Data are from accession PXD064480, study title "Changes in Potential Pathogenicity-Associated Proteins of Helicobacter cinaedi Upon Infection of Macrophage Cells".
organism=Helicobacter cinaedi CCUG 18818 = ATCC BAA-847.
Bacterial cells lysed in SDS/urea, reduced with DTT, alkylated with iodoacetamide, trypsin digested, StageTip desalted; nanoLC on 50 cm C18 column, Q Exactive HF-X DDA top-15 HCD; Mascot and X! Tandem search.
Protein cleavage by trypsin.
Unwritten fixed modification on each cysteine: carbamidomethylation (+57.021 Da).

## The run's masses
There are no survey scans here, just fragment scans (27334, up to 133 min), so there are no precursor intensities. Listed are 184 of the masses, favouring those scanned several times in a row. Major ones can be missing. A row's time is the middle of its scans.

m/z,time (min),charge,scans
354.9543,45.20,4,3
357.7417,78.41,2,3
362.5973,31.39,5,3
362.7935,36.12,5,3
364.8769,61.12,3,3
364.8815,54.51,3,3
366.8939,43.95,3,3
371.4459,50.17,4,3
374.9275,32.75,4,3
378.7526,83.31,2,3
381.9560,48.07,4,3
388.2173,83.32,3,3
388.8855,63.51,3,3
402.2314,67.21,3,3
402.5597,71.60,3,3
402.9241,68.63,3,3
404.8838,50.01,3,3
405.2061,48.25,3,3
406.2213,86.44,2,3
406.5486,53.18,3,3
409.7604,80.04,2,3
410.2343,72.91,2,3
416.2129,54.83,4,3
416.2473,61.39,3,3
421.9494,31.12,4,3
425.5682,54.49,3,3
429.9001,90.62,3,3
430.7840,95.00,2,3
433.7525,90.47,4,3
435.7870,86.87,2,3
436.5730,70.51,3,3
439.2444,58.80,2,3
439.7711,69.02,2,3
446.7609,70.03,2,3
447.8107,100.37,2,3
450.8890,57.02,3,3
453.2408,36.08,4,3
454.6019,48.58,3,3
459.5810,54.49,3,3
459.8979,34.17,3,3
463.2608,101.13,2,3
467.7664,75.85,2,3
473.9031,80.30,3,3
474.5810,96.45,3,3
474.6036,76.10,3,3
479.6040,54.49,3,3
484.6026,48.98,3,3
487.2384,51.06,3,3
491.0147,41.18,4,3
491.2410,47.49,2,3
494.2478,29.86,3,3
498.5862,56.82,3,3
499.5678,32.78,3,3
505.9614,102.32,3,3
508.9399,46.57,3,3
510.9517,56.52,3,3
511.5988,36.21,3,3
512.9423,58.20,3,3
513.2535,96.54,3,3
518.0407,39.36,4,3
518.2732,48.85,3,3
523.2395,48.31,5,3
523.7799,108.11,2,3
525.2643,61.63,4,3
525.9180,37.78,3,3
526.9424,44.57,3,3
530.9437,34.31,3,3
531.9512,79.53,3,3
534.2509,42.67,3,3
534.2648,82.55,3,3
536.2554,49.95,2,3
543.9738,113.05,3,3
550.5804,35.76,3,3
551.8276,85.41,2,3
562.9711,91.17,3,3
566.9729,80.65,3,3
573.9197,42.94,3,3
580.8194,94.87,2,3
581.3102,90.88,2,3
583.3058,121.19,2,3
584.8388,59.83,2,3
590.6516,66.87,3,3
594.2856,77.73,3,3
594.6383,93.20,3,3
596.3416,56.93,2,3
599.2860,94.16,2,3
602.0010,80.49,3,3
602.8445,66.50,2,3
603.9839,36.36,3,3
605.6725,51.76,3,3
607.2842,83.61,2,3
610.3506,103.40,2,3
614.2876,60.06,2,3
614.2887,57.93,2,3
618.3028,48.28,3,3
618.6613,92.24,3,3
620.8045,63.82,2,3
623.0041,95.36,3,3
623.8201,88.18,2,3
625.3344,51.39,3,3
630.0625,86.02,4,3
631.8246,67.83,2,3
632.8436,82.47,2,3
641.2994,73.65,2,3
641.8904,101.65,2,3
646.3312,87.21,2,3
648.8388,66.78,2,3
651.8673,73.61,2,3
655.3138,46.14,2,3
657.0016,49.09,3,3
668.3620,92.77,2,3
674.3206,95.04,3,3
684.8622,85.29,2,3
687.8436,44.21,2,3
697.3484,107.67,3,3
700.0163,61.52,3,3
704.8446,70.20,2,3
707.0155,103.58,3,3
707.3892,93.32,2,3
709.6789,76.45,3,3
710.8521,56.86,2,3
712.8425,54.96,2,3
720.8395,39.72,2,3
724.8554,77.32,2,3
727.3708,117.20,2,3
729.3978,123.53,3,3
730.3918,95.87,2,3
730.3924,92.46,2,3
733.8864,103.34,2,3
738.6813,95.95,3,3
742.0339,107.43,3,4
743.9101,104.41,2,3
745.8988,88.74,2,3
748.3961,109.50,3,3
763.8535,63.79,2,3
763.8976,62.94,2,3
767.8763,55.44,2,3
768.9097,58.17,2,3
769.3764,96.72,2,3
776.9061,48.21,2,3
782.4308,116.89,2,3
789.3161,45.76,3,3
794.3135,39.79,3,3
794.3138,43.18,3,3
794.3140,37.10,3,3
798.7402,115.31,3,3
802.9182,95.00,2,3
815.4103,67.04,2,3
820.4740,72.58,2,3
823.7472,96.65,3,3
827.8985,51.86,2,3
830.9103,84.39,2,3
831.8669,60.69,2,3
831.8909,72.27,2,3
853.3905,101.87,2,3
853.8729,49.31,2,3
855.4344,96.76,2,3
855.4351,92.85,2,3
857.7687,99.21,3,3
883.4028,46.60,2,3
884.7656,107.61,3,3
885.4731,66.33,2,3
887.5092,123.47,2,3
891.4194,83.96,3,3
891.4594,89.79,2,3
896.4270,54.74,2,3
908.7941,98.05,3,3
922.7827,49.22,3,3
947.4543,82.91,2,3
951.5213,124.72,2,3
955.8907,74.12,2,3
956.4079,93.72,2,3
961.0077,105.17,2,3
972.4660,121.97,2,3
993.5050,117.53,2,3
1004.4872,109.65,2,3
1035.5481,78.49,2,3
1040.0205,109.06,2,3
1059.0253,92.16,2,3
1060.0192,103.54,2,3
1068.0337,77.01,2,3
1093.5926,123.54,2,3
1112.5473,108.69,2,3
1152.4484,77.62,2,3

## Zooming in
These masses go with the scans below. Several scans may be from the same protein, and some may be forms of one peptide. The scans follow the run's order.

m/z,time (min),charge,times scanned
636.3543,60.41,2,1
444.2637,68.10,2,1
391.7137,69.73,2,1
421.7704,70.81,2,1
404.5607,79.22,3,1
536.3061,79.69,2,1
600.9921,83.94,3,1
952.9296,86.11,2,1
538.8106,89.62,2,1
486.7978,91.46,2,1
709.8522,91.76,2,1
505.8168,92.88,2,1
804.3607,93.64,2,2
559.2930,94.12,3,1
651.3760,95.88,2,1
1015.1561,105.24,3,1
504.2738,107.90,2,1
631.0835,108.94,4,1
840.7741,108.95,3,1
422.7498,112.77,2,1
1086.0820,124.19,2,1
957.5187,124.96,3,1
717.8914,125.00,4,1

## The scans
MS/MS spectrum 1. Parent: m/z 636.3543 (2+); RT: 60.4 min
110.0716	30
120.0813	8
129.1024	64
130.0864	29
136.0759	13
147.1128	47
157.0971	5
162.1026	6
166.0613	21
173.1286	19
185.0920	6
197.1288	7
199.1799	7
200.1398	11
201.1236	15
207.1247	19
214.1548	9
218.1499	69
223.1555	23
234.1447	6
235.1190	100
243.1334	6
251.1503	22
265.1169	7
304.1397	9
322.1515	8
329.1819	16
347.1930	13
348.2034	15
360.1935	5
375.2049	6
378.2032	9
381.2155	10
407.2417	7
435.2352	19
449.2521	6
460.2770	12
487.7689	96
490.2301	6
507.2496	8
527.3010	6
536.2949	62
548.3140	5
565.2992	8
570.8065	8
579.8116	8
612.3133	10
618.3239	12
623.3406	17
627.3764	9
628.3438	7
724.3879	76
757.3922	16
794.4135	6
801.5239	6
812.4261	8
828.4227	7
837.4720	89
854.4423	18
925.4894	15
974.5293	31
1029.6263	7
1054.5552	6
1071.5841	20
Fragment matches:
147.1128  y1
218.1499  y2
347.1930  y3
460.2770  y4
623.3406  y5
724.3879  y6
837.4720  y7
974.5293  y8
487.7689  y8 2+
1071.5841  y9
536.2949  y9 2+
579.8116  y10 2+
201.1236  b2
435.2352  b4
548.3140  b5
812.4261  b7
1054.5552  b9
129.1024  y1-H2O
130.0864  y1-NH3
200.1398  y2-H2O
329.1819  y3-H2O
570.8065  y10-H2O 2+
794.4135  b7-H2O
173.1286  a2
407.2417  a4
157.0971  internal SP-CO
185.0920  internal SP
207.1247  internal PH-CO
223.1555  internal HI-CO
235.1190  internal PH
243.1334  internal LE
251.1503  internal HI
265.1169  internal TY
304.1397  internal SPH-H2O
322.1515  internal SPH
348.2034  internal PHI
360.1935  internal ITY-H2O
378.2032  internal ITY
449.2521  internal PHIT
612.3133  internal PHITY
110.0716  immonium H
136.0759  immonium Y
Candidate: ISPHITYLEAK (prob. 99%)
From: YhdP central domain-containing protein (HCCG_00203, A0ABN0B863)

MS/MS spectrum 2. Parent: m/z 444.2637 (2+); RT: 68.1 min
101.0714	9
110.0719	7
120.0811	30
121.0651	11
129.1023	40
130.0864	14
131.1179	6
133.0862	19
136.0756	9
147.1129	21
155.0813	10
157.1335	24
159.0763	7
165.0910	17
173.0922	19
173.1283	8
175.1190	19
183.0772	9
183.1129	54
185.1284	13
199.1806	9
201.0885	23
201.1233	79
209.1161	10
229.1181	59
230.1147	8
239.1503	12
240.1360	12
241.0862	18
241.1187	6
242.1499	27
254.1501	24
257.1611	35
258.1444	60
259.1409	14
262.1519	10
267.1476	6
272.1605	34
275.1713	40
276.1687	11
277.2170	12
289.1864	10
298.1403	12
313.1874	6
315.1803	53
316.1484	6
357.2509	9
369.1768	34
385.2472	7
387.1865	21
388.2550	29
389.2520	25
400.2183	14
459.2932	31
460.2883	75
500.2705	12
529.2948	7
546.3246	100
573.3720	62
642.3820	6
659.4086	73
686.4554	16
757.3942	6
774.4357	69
Fragment matches:
147.1129  y1
275.1713  y2
388.2550  y3
459.2932  y4
546.3246  y5
659.4086  y6
774.4357  y7
229.1181  b2
500.2705  b5
129.1023  y1-H2O
130.0864  y1-NH3
257.1611  y2-H2O
258.1444  y2-NH3
529.2948  y5-NH3
642.3820  y6-NH3
201.1233  a2
254.1501  internal ISA-H2O
272.1605  internal ISA
298.1403  internal DIS-H2O
313.1874  internal ALQ
316.1484  internal DIS
385.2472  internal ISAL
387.1865  internal DISA
400.2183  internal SALQ
101.0714  immonium Q
Candidate: LDISALQK (prob. 99%)
From: YhdP central domain-containing protein (HCCG_00203, A0ABN0B863)
Another precursor seems to contribute: EAILAITR [z=2] - y1 175.1190, b2 201.0885, y2 276.1687, y3 389.2520, y4 460.2883, y5 573.3720, y6 686.4554

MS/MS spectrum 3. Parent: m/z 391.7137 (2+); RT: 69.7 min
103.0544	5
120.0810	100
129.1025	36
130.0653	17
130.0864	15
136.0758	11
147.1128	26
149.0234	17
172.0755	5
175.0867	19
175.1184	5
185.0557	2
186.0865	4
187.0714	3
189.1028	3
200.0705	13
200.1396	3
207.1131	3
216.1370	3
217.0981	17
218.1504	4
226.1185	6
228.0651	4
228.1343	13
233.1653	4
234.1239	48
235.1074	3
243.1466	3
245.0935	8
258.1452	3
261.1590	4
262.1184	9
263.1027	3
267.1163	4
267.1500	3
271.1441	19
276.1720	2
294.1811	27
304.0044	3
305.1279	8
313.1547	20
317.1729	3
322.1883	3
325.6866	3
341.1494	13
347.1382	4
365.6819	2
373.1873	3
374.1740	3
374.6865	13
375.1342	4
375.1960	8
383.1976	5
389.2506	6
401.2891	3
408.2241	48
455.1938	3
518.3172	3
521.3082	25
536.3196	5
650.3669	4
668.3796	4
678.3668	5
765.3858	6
Fragment matches:
147.1128  y1
294.1811  y2
408.2241  y3
668.3796  y5
228.1343  b3
129.1025  y1-H2O
130.0864  y1-NH3
276.1720  y2-H2O
200.1396  a3
383.1976  prec-NH3 2+
120.0810  immonium F
Candidate: GGLFNFK (prob. 98%)
From: YhdP central domain-containing protein (HCCG_00203, A0ABN0B863)

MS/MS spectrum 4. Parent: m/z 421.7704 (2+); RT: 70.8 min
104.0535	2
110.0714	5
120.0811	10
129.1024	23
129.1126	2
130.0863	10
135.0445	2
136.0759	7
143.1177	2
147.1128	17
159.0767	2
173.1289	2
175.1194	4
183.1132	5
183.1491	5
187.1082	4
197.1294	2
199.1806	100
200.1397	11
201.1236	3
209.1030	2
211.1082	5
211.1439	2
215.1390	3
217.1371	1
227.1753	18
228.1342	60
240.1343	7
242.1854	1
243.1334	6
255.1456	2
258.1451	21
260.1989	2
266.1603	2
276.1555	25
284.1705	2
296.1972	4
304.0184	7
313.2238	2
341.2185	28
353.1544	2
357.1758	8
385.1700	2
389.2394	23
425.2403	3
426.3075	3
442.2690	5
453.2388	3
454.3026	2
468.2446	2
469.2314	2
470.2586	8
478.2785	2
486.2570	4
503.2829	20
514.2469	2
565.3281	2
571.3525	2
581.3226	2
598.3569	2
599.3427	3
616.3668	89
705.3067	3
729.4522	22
Fragment matches:
147.1128  y1
276.1555  y2
389.2394  y3
503.2829  y4
616.3668  y5
729.4522  y6
227.1753  b2
454.3026  b4
129.1024  y1-H2O
130.0863  y1-NH3
258.1451  y2-H2O
486.2570  y4-NH3
598.3569  y5-H2O
599.3427  y5-NH3
199.1806  a2
426.3075  a4
200.1397  internal LN-CO
215.1390  internal IE-CO
228.1342  internal LN
243.1334  internal IE
341.2185  internal ILN
357.1758  internal NIE
470.2586  internal LNIE
Candidate: LILNIEK (prob. 95%)
From: YhdP central domain-containing protein (HCCG_00203, A0ABN0B863)

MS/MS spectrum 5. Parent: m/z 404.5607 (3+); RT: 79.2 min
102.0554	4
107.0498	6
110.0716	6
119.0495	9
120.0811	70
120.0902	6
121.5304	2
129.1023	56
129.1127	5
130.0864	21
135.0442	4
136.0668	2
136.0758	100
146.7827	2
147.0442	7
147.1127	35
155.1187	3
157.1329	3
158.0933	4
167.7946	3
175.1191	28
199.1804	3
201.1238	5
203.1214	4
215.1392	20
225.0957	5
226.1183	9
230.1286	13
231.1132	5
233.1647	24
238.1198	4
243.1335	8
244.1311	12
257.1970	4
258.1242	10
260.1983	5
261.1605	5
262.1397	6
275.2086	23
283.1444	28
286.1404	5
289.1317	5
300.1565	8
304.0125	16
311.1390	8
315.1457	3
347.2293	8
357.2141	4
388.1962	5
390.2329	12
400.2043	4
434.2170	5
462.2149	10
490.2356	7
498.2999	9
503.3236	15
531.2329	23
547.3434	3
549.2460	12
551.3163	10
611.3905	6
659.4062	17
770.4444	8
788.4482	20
Fragment matches:
147.1127  y1
275.2086  y2
390.2329  y3
503.3236  y4
659.4062  y6
788.4482  y7
311.1390  b2
129.1023  y1-H2O
130.0864  y1-NH3
257.1970  y2-H2O
770.4444  y7-H2O
283.1444  a2
215.1392  internal LE-CO
233.1647  internal FL-CO
243.1335  internal LE
244.1311  internal DK
261.1605  internal FL
286.1404  internal EGV
300.1565  internal LEG
357.2141  internal IDK
102.0554  immonium E
120.0811  immonium F
136.0758  immonium Y
Candidate: YFLEGVIDKK (prob. 99%)
From: YhdP central domain-containing protein (HCCG_00203, A0ABN0B863)

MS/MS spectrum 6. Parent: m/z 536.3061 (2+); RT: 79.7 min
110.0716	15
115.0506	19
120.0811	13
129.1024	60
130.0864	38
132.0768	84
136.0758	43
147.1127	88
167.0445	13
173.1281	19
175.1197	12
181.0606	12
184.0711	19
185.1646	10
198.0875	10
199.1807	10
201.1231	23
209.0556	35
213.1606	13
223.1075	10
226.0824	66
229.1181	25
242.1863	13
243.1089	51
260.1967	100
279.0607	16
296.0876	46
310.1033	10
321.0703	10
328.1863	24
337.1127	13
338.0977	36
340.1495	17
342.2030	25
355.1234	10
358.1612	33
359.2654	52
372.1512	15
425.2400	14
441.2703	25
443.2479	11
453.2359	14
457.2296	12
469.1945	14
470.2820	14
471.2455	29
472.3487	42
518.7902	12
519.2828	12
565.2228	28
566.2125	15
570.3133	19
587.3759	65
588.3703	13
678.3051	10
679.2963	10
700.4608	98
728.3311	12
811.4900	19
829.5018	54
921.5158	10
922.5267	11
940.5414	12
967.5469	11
Fragment matches:
147.1127  y1
260.1967  y2
359.2654  y3
472.3487  y4
587.3759  y5
700.4608  y6
829.5018  y7
243.1089  b2
372.1512  b3
129.1024  y1-H2O
130.0864  y1-NH3
242.1863  y2-H2O
811.4900  y7-H2O
940.5414  y8-NH3
470.2820  y8-H2O 2+
226.0824  b2-NH3
355.1234  b3-NH3
185.1646  internal IV-CO
201.1231  internal LD-CO
213.1606  internal IV
229.1181  internal LD
328.1863  internal DIV
340.1495  internal ELD-H2O
342.2030  internal LDI
358.1612  internal ELD
441.2703  internal LDIV
471.2455  internal ELDI
Candidate: NQELDIVLK (prob. 99%)
From: YhdP central domain-containing protein (HCCG_00203, A0ABN0B863)

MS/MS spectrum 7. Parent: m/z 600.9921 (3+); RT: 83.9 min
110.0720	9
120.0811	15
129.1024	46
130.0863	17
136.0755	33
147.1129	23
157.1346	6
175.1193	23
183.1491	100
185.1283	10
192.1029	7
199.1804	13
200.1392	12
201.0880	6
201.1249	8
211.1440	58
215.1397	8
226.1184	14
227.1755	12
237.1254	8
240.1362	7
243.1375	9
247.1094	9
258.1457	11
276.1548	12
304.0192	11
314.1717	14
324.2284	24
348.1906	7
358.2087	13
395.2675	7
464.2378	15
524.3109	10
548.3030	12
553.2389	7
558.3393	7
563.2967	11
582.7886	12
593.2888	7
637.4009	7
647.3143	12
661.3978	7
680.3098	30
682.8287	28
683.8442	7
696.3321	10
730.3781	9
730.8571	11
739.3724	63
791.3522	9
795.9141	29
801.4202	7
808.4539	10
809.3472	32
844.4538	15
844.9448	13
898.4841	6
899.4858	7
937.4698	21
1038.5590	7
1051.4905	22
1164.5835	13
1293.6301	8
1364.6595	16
Fragment matches:
147.1129  y1
276.1548  y2
464.2378  y4
593.2888  y5
680.3098  y6
809.3472  y7
1051.4905  y9
1164.5835  y10
582.7886  y10 2+
1293.6301  y11
647.3143  y11 2+
1364.6595  y12
682.8287  y12 2+
739.3724  y13 2+
795.9141  y14 2+
844.4538  y15 2+
563.2967  y15 3+
211.1440  b2
324.2284  b3
637.4009  b6
129.1024  y1-H2O
130.0863  y1-NH3
258.1457  y2-H2O
791.3522  y7-H2O
730.3781  y13-H2O 2+
730.8571  y13-NH3 2+
183.1491  a2
157.1346  internal LA-CO
185.1283  internal LA
199.1804  internal IL-CO
201.0880  internal AE
227.1755  internal IL
314.1717  internal LAE
395.2675  internal PILA
524.3109  internal PILAE
Candidate: IPILAELNKESESTEK (prob. 99%)
From: YhdP central domain-containing protein (HCCG_00203, A0ABN0B863)

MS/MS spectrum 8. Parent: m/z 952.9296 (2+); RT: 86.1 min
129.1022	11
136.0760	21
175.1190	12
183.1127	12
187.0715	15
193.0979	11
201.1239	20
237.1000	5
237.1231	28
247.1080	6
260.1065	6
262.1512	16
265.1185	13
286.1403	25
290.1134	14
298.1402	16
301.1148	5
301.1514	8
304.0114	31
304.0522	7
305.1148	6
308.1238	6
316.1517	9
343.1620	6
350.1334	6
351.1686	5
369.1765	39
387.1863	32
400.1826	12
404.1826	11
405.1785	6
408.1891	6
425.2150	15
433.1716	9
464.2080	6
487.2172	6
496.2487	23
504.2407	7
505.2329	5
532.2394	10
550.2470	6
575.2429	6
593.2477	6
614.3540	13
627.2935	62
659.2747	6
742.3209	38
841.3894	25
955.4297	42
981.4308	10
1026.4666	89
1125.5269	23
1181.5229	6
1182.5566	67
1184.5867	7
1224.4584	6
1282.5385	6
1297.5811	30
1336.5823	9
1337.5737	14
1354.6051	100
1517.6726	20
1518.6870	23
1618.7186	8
Fragment matches:
175.1190  y1
262.1512  y2
425.2150  y3
496.2487  y4
627.2935  y5
742.3209  y6
841.3894  y7
955.4297  y8
1026.4666  y9
1125.5269  y10
1182.5566  y11
1297.5811  y12
1354.6051  y13
1517.6726  y14
1618.7186  y15
187.0715  b2
286.1403  b3
387.1863  b4
550.2470  b5
408.1891  y3-NH3
1337.5737  y13-NH3
369.1765  b4-H2O
532.2394  b5-H2O
183.1127  internal VT-H2O
201.1239  internal VT
237.1231  internal TY-CO
247.1080  internal TY-H2O
265.1185  internal TY
298.1402  internal DVT-H2O
316.1517  internal DVT
343.1620  internal N(+0.98)GVA
400.1826  internal ANVD
136.0760  immonium Y
1518.6870  y14 M+1
Candidate: ADVTYGN(+0.98)GVANVDMAYSR as its M+1 isotope (prob. 90%)
From: YhdP central domain-containing protein (HCCG_00203, A0ABN0B863)

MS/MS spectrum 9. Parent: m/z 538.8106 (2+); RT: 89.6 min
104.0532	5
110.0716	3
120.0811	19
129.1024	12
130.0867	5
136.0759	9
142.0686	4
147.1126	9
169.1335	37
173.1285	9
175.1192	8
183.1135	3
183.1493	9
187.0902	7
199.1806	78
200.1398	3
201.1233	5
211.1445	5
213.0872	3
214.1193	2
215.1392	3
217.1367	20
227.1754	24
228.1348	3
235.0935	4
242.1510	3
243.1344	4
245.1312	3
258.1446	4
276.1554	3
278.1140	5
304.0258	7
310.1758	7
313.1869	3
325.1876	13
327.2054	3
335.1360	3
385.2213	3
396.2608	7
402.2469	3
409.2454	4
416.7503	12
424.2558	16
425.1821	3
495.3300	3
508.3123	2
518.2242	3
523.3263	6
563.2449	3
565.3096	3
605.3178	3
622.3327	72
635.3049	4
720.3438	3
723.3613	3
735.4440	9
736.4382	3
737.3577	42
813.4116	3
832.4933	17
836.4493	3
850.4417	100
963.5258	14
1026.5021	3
Fragment matches:
175.1192  y1
402.2469  y3
565.3096  y4
622.3327  y5
737.3577  y6
850.4417  y7
963.5258  y8
227.1754  b2
385.2213  y3-NH3
199.1806  a2
200.1398  internal NL-CO
228.1348  internal NL
278.1140  internal YN
335.1360  internal GYN
136.0759  immonium Y
Candidate: IILDGYNLR (prob. 99%)
From: YhdP central domain-containing protein (HCCG_00203, A0ABN0B863)

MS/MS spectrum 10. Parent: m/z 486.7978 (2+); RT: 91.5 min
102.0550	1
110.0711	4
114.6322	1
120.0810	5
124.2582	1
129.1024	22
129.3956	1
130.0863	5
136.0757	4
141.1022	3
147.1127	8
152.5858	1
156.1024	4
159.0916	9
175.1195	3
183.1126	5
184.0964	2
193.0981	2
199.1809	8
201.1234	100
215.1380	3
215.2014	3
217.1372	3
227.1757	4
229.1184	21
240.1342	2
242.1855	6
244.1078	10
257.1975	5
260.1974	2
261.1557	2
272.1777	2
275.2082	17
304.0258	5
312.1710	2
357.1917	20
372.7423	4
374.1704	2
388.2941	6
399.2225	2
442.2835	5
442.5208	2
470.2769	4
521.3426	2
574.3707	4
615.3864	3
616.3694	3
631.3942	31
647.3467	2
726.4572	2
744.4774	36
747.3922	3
Fragment matches:
147.1127  y1
275.2082  y2
388.2941  y3
574.3707  y4
631.3942  y5
744.4774  y6
372.7423  y6 2+
229.1184  b2
399.2225  b4
129.1024  y1-H2O
130.0863  y1-NH3
257.1975  y2-H2O
201.1234  a2
199.1809  internal IL-CO
227.1757  internal IL
242.1855  internal IK
244.1078  internal GW
357.1917  internal LGW
470.2769  internal ILGW
159.0916  immonium W
Candidate: DILGWIKK (prob. 99%)
From: YhdP central domain-containing protein (HCCG_00203, A0ABN0B863)

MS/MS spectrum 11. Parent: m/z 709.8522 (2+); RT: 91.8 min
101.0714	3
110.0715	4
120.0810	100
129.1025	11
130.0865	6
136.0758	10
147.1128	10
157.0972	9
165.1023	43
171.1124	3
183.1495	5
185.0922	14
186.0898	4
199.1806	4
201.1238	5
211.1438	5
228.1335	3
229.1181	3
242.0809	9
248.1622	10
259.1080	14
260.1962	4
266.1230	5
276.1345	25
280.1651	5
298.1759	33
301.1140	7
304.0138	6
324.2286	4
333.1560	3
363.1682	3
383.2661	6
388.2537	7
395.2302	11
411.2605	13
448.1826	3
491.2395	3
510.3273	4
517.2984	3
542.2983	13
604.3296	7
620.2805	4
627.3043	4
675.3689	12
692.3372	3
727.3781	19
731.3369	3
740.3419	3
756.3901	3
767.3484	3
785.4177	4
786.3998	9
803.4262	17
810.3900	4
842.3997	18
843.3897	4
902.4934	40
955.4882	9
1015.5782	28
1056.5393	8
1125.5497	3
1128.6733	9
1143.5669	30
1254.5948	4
Fragment matches:
147.1128  y1
248.1622  y2
395.2302  y3
542.2983  y4
727.3781  y6
842.3997  y7
955.4882  y8
1056.5393  y9
1143.5669  y10
276.1345  b2
363.1682  b3
129.1025  y1-H2O
130.0865  y1-NH3
1125.5497  y10-H2O
627.3043  y11-H2O 2+
259.1080  b2-NH3
731.3369  b7-H2O
1254.5948  b11-H2O
201.1238  internal LD-CO
229.1181  internal LD
301.1140  internal DGQ
333.1560  internal GQF
448.1826  internal DGQF
101.0714  immonium Q
120.0810  immonium F
Candidate: FQSTLDGQFFTK (prob. 99%)
From: YhdP central domain-containing protein (HCCG_00203, A0ABN0B863)

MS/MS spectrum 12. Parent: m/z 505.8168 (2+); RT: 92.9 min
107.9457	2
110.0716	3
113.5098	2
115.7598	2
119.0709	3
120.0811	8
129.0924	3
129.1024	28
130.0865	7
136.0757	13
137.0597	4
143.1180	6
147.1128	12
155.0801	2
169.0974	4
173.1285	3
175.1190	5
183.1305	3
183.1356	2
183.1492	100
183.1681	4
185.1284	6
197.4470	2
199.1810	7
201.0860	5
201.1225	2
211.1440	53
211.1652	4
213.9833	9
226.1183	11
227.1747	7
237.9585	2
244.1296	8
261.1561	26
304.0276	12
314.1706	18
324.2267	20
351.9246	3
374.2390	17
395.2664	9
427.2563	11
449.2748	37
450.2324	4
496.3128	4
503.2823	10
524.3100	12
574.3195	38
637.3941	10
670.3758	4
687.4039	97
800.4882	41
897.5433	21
Relative to scan 7, this peptide measures about 790.34 Da lighter. The peaks in common include scan 7's b2, b3, b6 and y1. Moved by the same mass, divided by the ion's charge: that scan's y9 to 261.1561 (y2 here), y10 to 374.2390 (y3 here), y11 to 503.2823 (y4 here), y12 to 574.3195 (y5 here), y15 2+ to 449.2748 (y8 2+ here).
Fragment matches:
147.1128  y1
261.1561  y2
374.2390  y3
503.2823  y4
574.3195  y5
687.4039  y6
800.4882  y7
897.5433  y8
449.2748  y8 2+
211.1440  b2
324.2267  b3
637.3941  b6
129.1024  y1-H2O
130.0865  y1-NH3
244.1296  y2-NH3
670.3758  y6-NH3
183.1492  a2
185.1284  internal LA
199.1810  internal IL-CO
201.0860  internal AE
227.1747  internal IL
314.1706  internal LAE
395.2664  internal PILA
427.2563  internal ILAE
524.3100  internal PILAE
Candidate: IPILAELNK (prob. 99%)
From: YhdP central domain-containing protein (HCCG_00203, A0ABN0B863)

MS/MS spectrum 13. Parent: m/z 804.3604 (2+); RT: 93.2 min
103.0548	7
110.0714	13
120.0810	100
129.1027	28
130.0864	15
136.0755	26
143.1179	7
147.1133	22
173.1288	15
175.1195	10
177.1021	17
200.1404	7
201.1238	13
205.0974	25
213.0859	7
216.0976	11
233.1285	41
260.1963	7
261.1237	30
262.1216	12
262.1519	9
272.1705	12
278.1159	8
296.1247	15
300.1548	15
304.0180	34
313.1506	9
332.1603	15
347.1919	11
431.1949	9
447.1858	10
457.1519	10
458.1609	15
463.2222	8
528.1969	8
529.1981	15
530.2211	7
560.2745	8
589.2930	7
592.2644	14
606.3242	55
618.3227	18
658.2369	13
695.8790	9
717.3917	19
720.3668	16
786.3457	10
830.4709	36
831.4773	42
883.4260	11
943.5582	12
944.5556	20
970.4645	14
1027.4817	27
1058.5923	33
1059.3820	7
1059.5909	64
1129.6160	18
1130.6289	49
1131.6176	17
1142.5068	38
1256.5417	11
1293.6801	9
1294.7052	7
Fragment matches: none made
Candidate: not identified

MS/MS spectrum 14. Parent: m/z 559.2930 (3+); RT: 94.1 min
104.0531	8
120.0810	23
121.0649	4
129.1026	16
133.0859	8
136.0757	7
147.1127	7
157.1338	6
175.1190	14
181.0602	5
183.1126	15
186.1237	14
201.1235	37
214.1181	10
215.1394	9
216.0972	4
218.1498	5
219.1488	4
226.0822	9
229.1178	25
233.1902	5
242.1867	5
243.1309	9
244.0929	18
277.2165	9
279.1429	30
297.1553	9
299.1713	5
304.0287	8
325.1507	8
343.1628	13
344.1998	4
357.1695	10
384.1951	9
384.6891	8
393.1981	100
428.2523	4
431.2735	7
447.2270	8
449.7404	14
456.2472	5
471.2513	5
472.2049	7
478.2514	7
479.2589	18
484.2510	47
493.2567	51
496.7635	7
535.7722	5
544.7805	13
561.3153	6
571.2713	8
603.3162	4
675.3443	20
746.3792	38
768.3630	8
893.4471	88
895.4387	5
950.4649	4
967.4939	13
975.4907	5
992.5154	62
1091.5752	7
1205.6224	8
Fragment matches:
175.1190  y1
431.2735  y3
675.3443  y5
746.3792  y6
893.4471  y7
447.2270  y7 2+
992.5154  y8
496.7635  y8 2+
1091.5752  y9
1205.6224  y10
603.3162  y10 2+
229.1178  b2
975.4907  y8-NH3
201.1235  a2
325.1507  internal ENV-H2O
343.1628  internal ENV
456.2472  internal IENV
472.2049  internal DIEN
120.0810  immonium F
Candidate: LDIENVVFADEQKR (prob. 99%)
From: YhdP central domain-containing protein (HCCG_00203, A0ABN0B863)

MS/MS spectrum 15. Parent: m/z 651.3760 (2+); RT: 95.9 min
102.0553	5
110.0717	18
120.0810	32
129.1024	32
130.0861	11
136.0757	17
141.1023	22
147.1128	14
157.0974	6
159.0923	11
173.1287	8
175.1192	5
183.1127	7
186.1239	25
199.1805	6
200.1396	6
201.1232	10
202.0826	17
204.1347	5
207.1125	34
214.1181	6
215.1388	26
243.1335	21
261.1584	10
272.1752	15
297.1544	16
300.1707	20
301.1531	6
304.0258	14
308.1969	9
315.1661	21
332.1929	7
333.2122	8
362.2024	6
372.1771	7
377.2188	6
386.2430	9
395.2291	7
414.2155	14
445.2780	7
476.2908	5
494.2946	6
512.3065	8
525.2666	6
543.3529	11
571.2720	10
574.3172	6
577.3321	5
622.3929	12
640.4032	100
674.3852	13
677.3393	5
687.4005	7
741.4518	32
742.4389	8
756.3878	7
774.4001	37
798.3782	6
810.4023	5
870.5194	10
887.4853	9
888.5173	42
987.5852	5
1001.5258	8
Fragment matches:
147.1128  y1
333.2122  y3
543.3529  y5
640.4032  y6
741.4518  y7
888.5173  y8
987.5852  y9
494.2946  y9 2+
201.1232  b2
315.1661  b3
129.1024  y1-H2O
130.0861  y1-NH3
622.3929  y6-H2O
183.1127  b2-H2O
297.1544  b3-H2O
173.1287  a2
301.1531  internal SNV
308.1969  internal PPL
395.2291  internal PPLS
120.0810  immonium F
Candidate: ISNVFTPPLSVK (prob. 99%)
From: YhdP central domain-containing protein (HCCG_00203, A0ABN0B863)

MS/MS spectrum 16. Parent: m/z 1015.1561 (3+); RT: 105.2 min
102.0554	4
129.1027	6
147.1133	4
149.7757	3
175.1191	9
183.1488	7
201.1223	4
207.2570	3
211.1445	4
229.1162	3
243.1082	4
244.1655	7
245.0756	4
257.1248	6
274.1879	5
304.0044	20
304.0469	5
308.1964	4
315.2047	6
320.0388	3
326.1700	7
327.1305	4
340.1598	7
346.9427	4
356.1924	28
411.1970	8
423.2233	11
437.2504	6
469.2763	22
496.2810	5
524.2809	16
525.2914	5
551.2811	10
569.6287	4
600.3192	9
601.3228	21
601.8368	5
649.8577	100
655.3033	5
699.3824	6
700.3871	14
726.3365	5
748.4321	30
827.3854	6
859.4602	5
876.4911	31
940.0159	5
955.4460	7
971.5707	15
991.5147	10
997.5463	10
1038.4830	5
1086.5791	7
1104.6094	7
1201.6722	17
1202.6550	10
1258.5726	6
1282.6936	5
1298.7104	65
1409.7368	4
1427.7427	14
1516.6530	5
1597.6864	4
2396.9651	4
Fragment matches:
175.1191  y1
274.1879  y2
437.2504  y3
748.4321  y6
876.4911  y7
991.5147  y8
1104.6094  y9
1201.6722  y10
601.3228  y10 2+
1298.7104  y11
649.8577  y11 2+
1427.7427  y12
411.1970  b4
524.2809  b5
726.3365  b7
827.3854  b8
955.4460  b9
1258.5726  b12
1516.6530  b14
859.4602  y7-NH3
1086.5791  y9-H2O
1409.7368  y12-H2O
1038.4830  b10-H2O
1597.6864  b15-H2O
183.1488  internal PL-CO
201.1223  internal IS
211.1445  internal PL
229.1162  internal EV
243.1082  internal NQ
245.0756  internal DE
308.1964  internal PPL
326.1700  internal VEP
340.1598  internal PNQ
356.1924  internal NQI
423.2233  internal VEPP
551.2811  internal PPLDQ
655.3033  internal PNQISD
102.0554  immonium E
Candidate: APNQISDTQTSDEEVEPPLDQPTLYVR as its M+1 isotope (prob. 99%)
From: YhdP central domain-containing protein (HCCG_00203, A0ABN0B863)

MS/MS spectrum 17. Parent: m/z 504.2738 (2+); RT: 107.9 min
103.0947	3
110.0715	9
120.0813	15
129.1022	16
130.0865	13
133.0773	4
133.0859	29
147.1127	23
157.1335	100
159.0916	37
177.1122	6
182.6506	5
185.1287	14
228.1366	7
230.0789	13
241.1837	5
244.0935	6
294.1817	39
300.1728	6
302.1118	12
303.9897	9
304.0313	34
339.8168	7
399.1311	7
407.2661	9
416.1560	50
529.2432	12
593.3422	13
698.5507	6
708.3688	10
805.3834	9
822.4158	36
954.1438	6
Fragment matches:
147.1127  y1
294.1817  y2
407.2661  y3
593.3422  y4
708.3688  y5
822.4158  y6
185.1287  b2
129.1022  y1-H2O
130.0865  y1-NH3
805.3834  y6-NH3
157.1335  a2
228.1366  internal LN
230.0789  internal ND
300.1728  internal WL
302.1118  internal DW
416.1560  internal NDW
529.2432  internal LNDW
120.0813  immonium F
159.0916  immonium W
Candidate: ALNDWLFK as its M+1 isotope (prob. 99%)
From: YhdP central domain-containing protein (HCCG_00203, A0ABN0B863)

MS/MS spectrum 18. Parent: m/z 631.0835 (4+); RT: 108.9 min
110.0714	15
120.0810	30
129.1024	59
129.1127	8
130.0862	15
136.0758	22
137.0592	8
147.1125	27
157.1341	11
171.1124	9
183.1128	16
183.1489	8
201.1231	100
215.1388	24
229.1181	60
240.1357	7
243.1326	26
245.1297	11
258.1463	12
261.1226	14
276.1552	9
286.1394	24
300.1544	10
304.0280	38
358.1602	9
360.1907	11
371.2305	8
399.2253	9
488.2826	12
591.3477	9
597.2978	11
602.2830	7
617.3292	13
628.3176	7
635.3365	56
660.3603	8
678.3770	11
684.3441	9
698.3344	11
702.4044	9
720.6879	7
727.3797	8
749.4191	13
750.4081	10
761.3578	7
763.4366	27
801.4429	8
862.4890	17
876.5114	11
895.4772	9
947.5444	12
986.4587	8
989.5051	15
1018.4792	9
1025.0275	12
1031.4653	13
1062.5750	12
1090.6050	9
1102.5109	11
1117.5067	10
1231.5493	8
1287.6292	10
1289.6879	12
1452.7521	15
Fragment matches:
147.1125  y1
276.1552  y2
635.3365  y5
763.4366  y6
876.5114  y7
947.5444  y8
1062.5750  y9
1289.6879  y11
1452.7521  y12
895.4772  y15 2+
989.5051  y17 2+
1025.0275  y18 2+
229.1181  b2
129.1024  y1-H2O
130.0862  y1-NH3
258.1463  y2-H2O
617.3292  y5-H2O
201.1231  a2
215.1388  internal LE-CO
243.1326  internal LE
261.1226  internal PY
300.1544  internal LDA
358.1602  internal DLE
360.1907  internal PYV
488.2826  internal KPYV
110.0714  immonium H
136.0758  immonium Y
Candidate: IDLEASTSHLYNLDAIKPYVEK as its M+2 isotope (prob. 99%)
From: YhdP central domain-containing protein (HCCG_00203, A0ABN0B863)

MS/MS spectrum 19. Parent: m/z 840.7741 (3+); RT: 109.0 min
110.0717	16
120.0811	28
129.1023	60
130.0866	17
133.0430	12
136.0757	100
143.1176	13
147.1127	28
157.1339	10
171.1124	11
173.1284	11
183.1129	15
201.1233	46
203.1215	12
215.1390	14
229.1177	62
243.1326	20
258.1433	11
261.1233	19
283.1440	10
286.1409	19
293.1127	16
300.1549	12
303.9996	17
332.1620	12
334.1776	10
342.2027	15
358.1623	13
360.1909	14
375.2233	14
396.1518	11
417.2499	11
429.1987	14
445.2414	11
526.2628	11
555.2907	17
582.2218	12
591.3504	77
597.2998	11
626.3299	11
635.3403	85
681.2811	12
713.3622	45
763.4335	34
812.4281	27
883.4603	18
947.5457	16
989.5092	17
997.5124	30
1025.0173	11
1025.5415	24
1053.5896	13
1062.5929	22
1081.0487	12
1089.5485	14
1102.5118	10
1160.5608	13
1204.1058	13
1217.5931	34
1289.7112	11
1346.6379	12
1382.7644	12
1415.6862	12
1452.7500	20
Fragment matches:
147.1127  y1
375.2233  y3
635.3403  y5
763.4335  y6
947.5457  y8
1062.5929  y9
1289.7112  y11
1452.7500  y12
989.5092  y17 2+
1025.0173  y18 2+
1089.5485  y19 2+
229.1177  b2
342.2027  b3
129.1023  y1-H2O
130.0866  y1-NH3
258.1433  y2-H2O
1081.0487  y19-NH3 2+
201.1233  a2
215.1390  internal LE-CO
243.1326  internal LE
261.1233  internal PY
300.1549  internal LDA
358.1623  internal DLE
360.1909  internal PYV
429.1987  internal DLEA
110.0717  immonium H
136.0757  immonium Y
Candidate: IDLEASTSHLYNLDAIKPYVEK as its M+1 isotope (prob. 99%)
From: YhdP central domain-containing protein (HCCG_00203, A0ABN0B863)

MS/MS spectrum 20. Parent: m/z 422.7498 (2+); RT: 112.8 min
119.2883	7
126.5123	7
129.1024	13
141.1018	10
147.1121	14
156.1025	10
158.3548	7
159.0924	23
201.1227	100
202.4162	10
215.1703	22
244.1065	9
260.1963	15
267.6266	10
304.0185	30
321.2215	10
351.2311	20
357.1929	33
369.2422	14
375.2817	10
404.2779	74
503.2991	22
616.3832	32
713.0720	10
Compared with scan 10, this peptide measures about 128.10 Da lighter. The peaks in common include that scan's y1. Moved by the same mass: that scan's y3 to 260.1963 (y2 here), y5 to 503.2991 (y4 here), y6 to 616.3832 (y5 here).
Fragment matches:
147.1121  y1
260.1963  y2
503.2991  y4
616.3832  y5
129.1024  y1-H2O
201.1227  a2
244.1065  internal GW
357.1929  internal LGW
159.0924  immonium W
Candidate: DILGWIK (prob. 85%)
From: YhdP central domain-containing protein (HCCG_00203, A0ABN0B863)

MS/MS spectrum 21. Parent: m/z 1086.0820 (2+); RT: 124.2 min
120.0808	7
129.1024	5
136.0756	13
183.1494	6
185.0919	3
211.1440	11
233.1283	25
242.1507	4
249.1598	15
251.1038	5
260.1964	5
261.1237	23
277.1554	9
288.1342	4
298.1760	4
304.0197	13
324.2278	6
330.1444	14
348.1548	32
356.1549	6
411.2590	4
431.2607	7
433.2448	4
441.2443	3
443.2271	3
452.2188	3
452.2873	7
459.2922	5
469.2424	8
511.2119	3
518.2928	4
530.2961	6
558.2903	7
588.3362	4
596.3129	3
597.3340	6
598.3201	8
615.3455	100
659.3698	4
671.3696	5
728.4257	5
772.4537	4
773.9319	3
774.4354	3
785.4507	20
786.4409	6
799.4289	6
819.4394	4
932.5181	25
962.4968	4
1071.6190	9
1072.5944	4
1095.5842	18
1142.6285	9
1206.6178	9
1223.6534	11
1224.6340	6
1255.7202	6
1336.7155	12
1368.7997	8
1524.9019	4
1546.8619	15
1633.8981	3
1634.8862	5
Fragment matches:
260.1964  y2
431.2607  y4
518.2928  y5
615.3455  y6
728.4257  y7
785.4507  y8
932.5181  y9
1095.5842  y10
1336.7155  y12
1546.8619  y14
773.9319  y14 2+
1633.8981  y15
277.1554  b2
129.1024  y1-H2O
597.3340  y6-H2O
598.3201  y6-NH3
1206.6178  y11-NH3
249.1598  a2
183.1494  internal PI-CO
185.0919  internal SP
211.1440  internal PI
233.1283  internal YP-CO
242.1507  internal LQ
251.1038  internal YS
261.1237  internal YP
298.1760  internal SPI
324.2278  internal PIL
330.1444  internal PYS-H2O
348.1548  internal PYS
356.1549  internal PSGN
411.2590  internal SPIL
452.2873  internal PILQ
469.2424  internal PSGNL
558.2903  internal PYSPI
120.0808  immonium F
136.0756  immonium Y
774.4354  y14 2+ M+1
Candidate: IYPYSPILQYFGIPSGNLK as its M+1 isotope (prob. 99%)
From: YhdP central domain-containing protein (HCCG_00203, A0ABN0B863)

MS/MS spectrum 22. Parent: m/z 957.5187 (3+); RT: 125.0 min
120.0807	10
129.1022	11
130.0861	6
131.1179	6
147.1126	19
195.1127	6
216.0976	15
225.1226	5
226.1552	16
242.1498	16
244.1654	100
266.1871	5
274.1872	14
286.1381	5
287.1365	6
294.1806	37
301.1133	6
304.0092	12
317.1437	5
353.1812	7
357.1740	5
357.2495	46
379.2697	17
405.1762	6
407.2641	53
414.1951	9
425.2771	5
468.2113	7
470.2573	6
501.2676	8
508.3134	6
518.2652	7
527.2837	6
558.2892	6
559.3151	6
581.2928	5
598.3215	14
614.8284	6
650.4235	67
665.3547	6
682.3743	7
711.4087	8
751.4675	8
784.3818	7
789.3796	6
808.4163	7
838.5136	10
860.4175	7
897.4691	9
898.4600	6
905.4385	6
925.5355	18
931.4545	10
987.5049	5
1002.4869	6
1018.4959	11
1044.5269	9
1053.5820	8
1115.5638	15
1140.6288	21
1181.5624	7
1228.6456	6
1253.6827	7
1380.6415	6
Fragment matches:
147.1126  y1
244.1654  y2
357.2495  y3
650.4235  y6
751.4675  y7
838.5136  y8
925.5355  y9
1053.5820  y10
1140.6288  y11
242.1498  b2
414.1951  b4
527.2837  b5
598.3215  b6
711.4087  b7
897.4691  b9
1044.5269  b10
1115.5638  b11
1228.6456  b12
129.1022  y1-H2O
130.0861  y1-NH3
226.1552  y2-H2O
225.1226  b2-NH3
581.2928  b6-NH3
808.4163  b8-H2O
195.1127  internal PP
216.0976  internal SQ
286.1381  internal GDL
287.1365  internal SQA
294.1806  internal PPV
301.1133  internal QGD
317.1437  internal TSQ
357.1740  internal GDLA
405.1762  internal DAFA
407.2641  internal PPVI
120.0807  immonium F
Candidate: LQGDLAIDAFALTSQALSQSSTPPVIPK as its M+2 isotope (prob. 99%)
From: YhdP central domain-containing protein (HCCG_00203, A0ABN0B863)

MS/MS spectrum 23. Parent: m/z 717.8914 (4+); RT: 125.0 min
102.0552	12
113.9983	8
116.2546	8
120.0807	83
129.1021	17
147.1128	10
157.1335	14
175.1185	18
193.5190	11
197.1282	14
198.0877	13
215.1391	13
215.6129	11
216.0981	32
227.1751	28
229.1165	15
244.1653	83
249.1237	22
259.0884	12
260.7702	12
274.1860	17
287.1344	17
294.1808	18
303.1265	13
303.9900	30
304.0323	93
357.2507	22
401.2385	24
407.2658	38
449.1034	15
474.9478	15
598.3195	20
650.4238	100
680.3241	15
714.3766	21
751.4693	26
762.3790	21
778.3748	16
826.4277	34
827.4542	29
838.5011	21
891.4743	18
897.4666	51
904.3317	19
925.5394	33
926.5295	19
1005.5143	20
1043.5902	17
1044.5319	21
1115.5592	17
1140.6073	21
Fragment matches:
147.1128  y1
244.1653  y2
357.2507  y3
650.4238  y6
751.4693  y7
838.5011  y8
925.5394  y9
598.3195  b6
826.4277  b8
897.4666  b9
1044.5319  b10
129.1021  y1-H2O
197.1282  internal PV
198.0877  internal SQ-H2O
215.1391  internal LT
216.0981  internal SQ
229.1165  internal DL
287.1344  internal SQA
294.1808  internal PPV
407.2658  internal PPVI
120.0807  immonium F
Candidate: LQGDLAIDAFALTSQALSQSSTPPVIPK (prob. 90%)
From: YhdP central domain-containing protein (HCCG_00203, A0ABN0B863)

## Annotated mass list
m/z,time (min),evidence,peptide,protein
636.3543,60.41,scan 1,ISPHITYLEAK,YhdP central domain-containing protein (A0ABN0B863)
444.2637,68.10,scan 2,LDISALQK,YhdP central domain-containing protein (A0ABN0B863)
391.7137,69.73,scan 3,GGLFNFK,YhdP central domain-containing protein (A0ABN0B863)
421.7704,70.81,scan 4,LILNIEK,YhdP central domain-containing protein (A0ABN0B863)
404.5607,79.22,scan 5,YFLEGVIDKK,YhdP central domain-containing protein (A0ABN0B863)
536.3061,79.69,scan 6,NQELDIVLK,YhdP central domain-containing protein (A0ABN0B863)
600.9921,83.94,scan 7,IPILAELNKESESTEK,YhdP central domain-containing protein (A0ABN0B863)
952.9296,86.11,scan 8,ADVTYGN(+0.98)GVANVDMAYSR as its M+1 isotope,YhdP central domain-containing protein (A0ABN0B863)
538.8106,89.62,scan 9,IILDGYNLR,YhdP central domain-containing protein (A0ABN0B863)
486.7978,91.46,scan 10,DILGWIKK,YhdP central domain-containing protein (A0ABN0B863)
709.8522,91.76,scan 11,FQSTLDGQFFTK,YhdP central domain-containing protein (A0ABN0B863)
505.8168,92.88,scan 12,IPILAELNK,YhdP central domain-containing protein (A0ABN0B863)
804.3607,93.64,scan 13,unknown,-
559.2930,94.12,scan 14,LDIENVVFADEQKR,YhdP central domain-containing protein (A0ABN0B863)
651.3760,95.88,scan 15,ISNVFTPPLSVK,YhdP central domain-containing protein (A0ABN0B863)
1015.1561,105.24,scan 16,APNQISDTQTSDEEVEPPLDQPTLYVR as its M+1 isotope,YhdP central domain-containing protein (A0ABN0B863)
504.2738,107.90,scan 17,ALNDWLFK as its M+1 isotope,YhdP central domain-containing protein (A0ABN0B863)
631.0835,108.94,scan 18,IDLEASTSHLYNLDAIKPYVEK as its M+2 isotope,YhdP central domain-containing protein (A0ABN0B863)
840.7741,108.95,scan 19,IDLEASTSHLYNLDAIKPYVEK as its M+1 isotope,YhdP central domain-containing protein (A0ABN0B863)
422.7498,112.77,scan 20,DILGWIK,YhdP central domain-containing protein (A0ABN0B863)
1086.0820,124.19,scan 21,IYPYSPILQYFGIPSGNLK as its M+1 isotope,YhdP central domain-containing protein (A0ABN0B863)
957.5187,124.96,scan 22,LQGDLAIDAFALTSQALSQSSTPPVIPK as its M+2 isotope,YhdP central domain-containing protein (A0ABN0B863)
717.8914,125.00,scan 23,LQGDLAIDAFALTSQALSQSSTPPVIPK,YhdP central domain-containing protein (A0ABN0B863)

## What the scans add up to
- Scans 1, 2, 3, 4, 5, 6, 7, 8, 9, 10, 11, 12, 14, 15, 16, 17, 18, 19, 20, 21, 22 and 23: 20 peptides of YhdP central domain-containing protein (HCCG_00203, A0ABN0B863). These scans cover residues 56-70, 86-93, 104-117, 199-225, 233-254, 259-266, 280-291, 351-362, 479-506, 581-599, 632-641, 663-671, 680-695, 720-730, 757-774, 798-804 and 895-903 of its 1063 residues.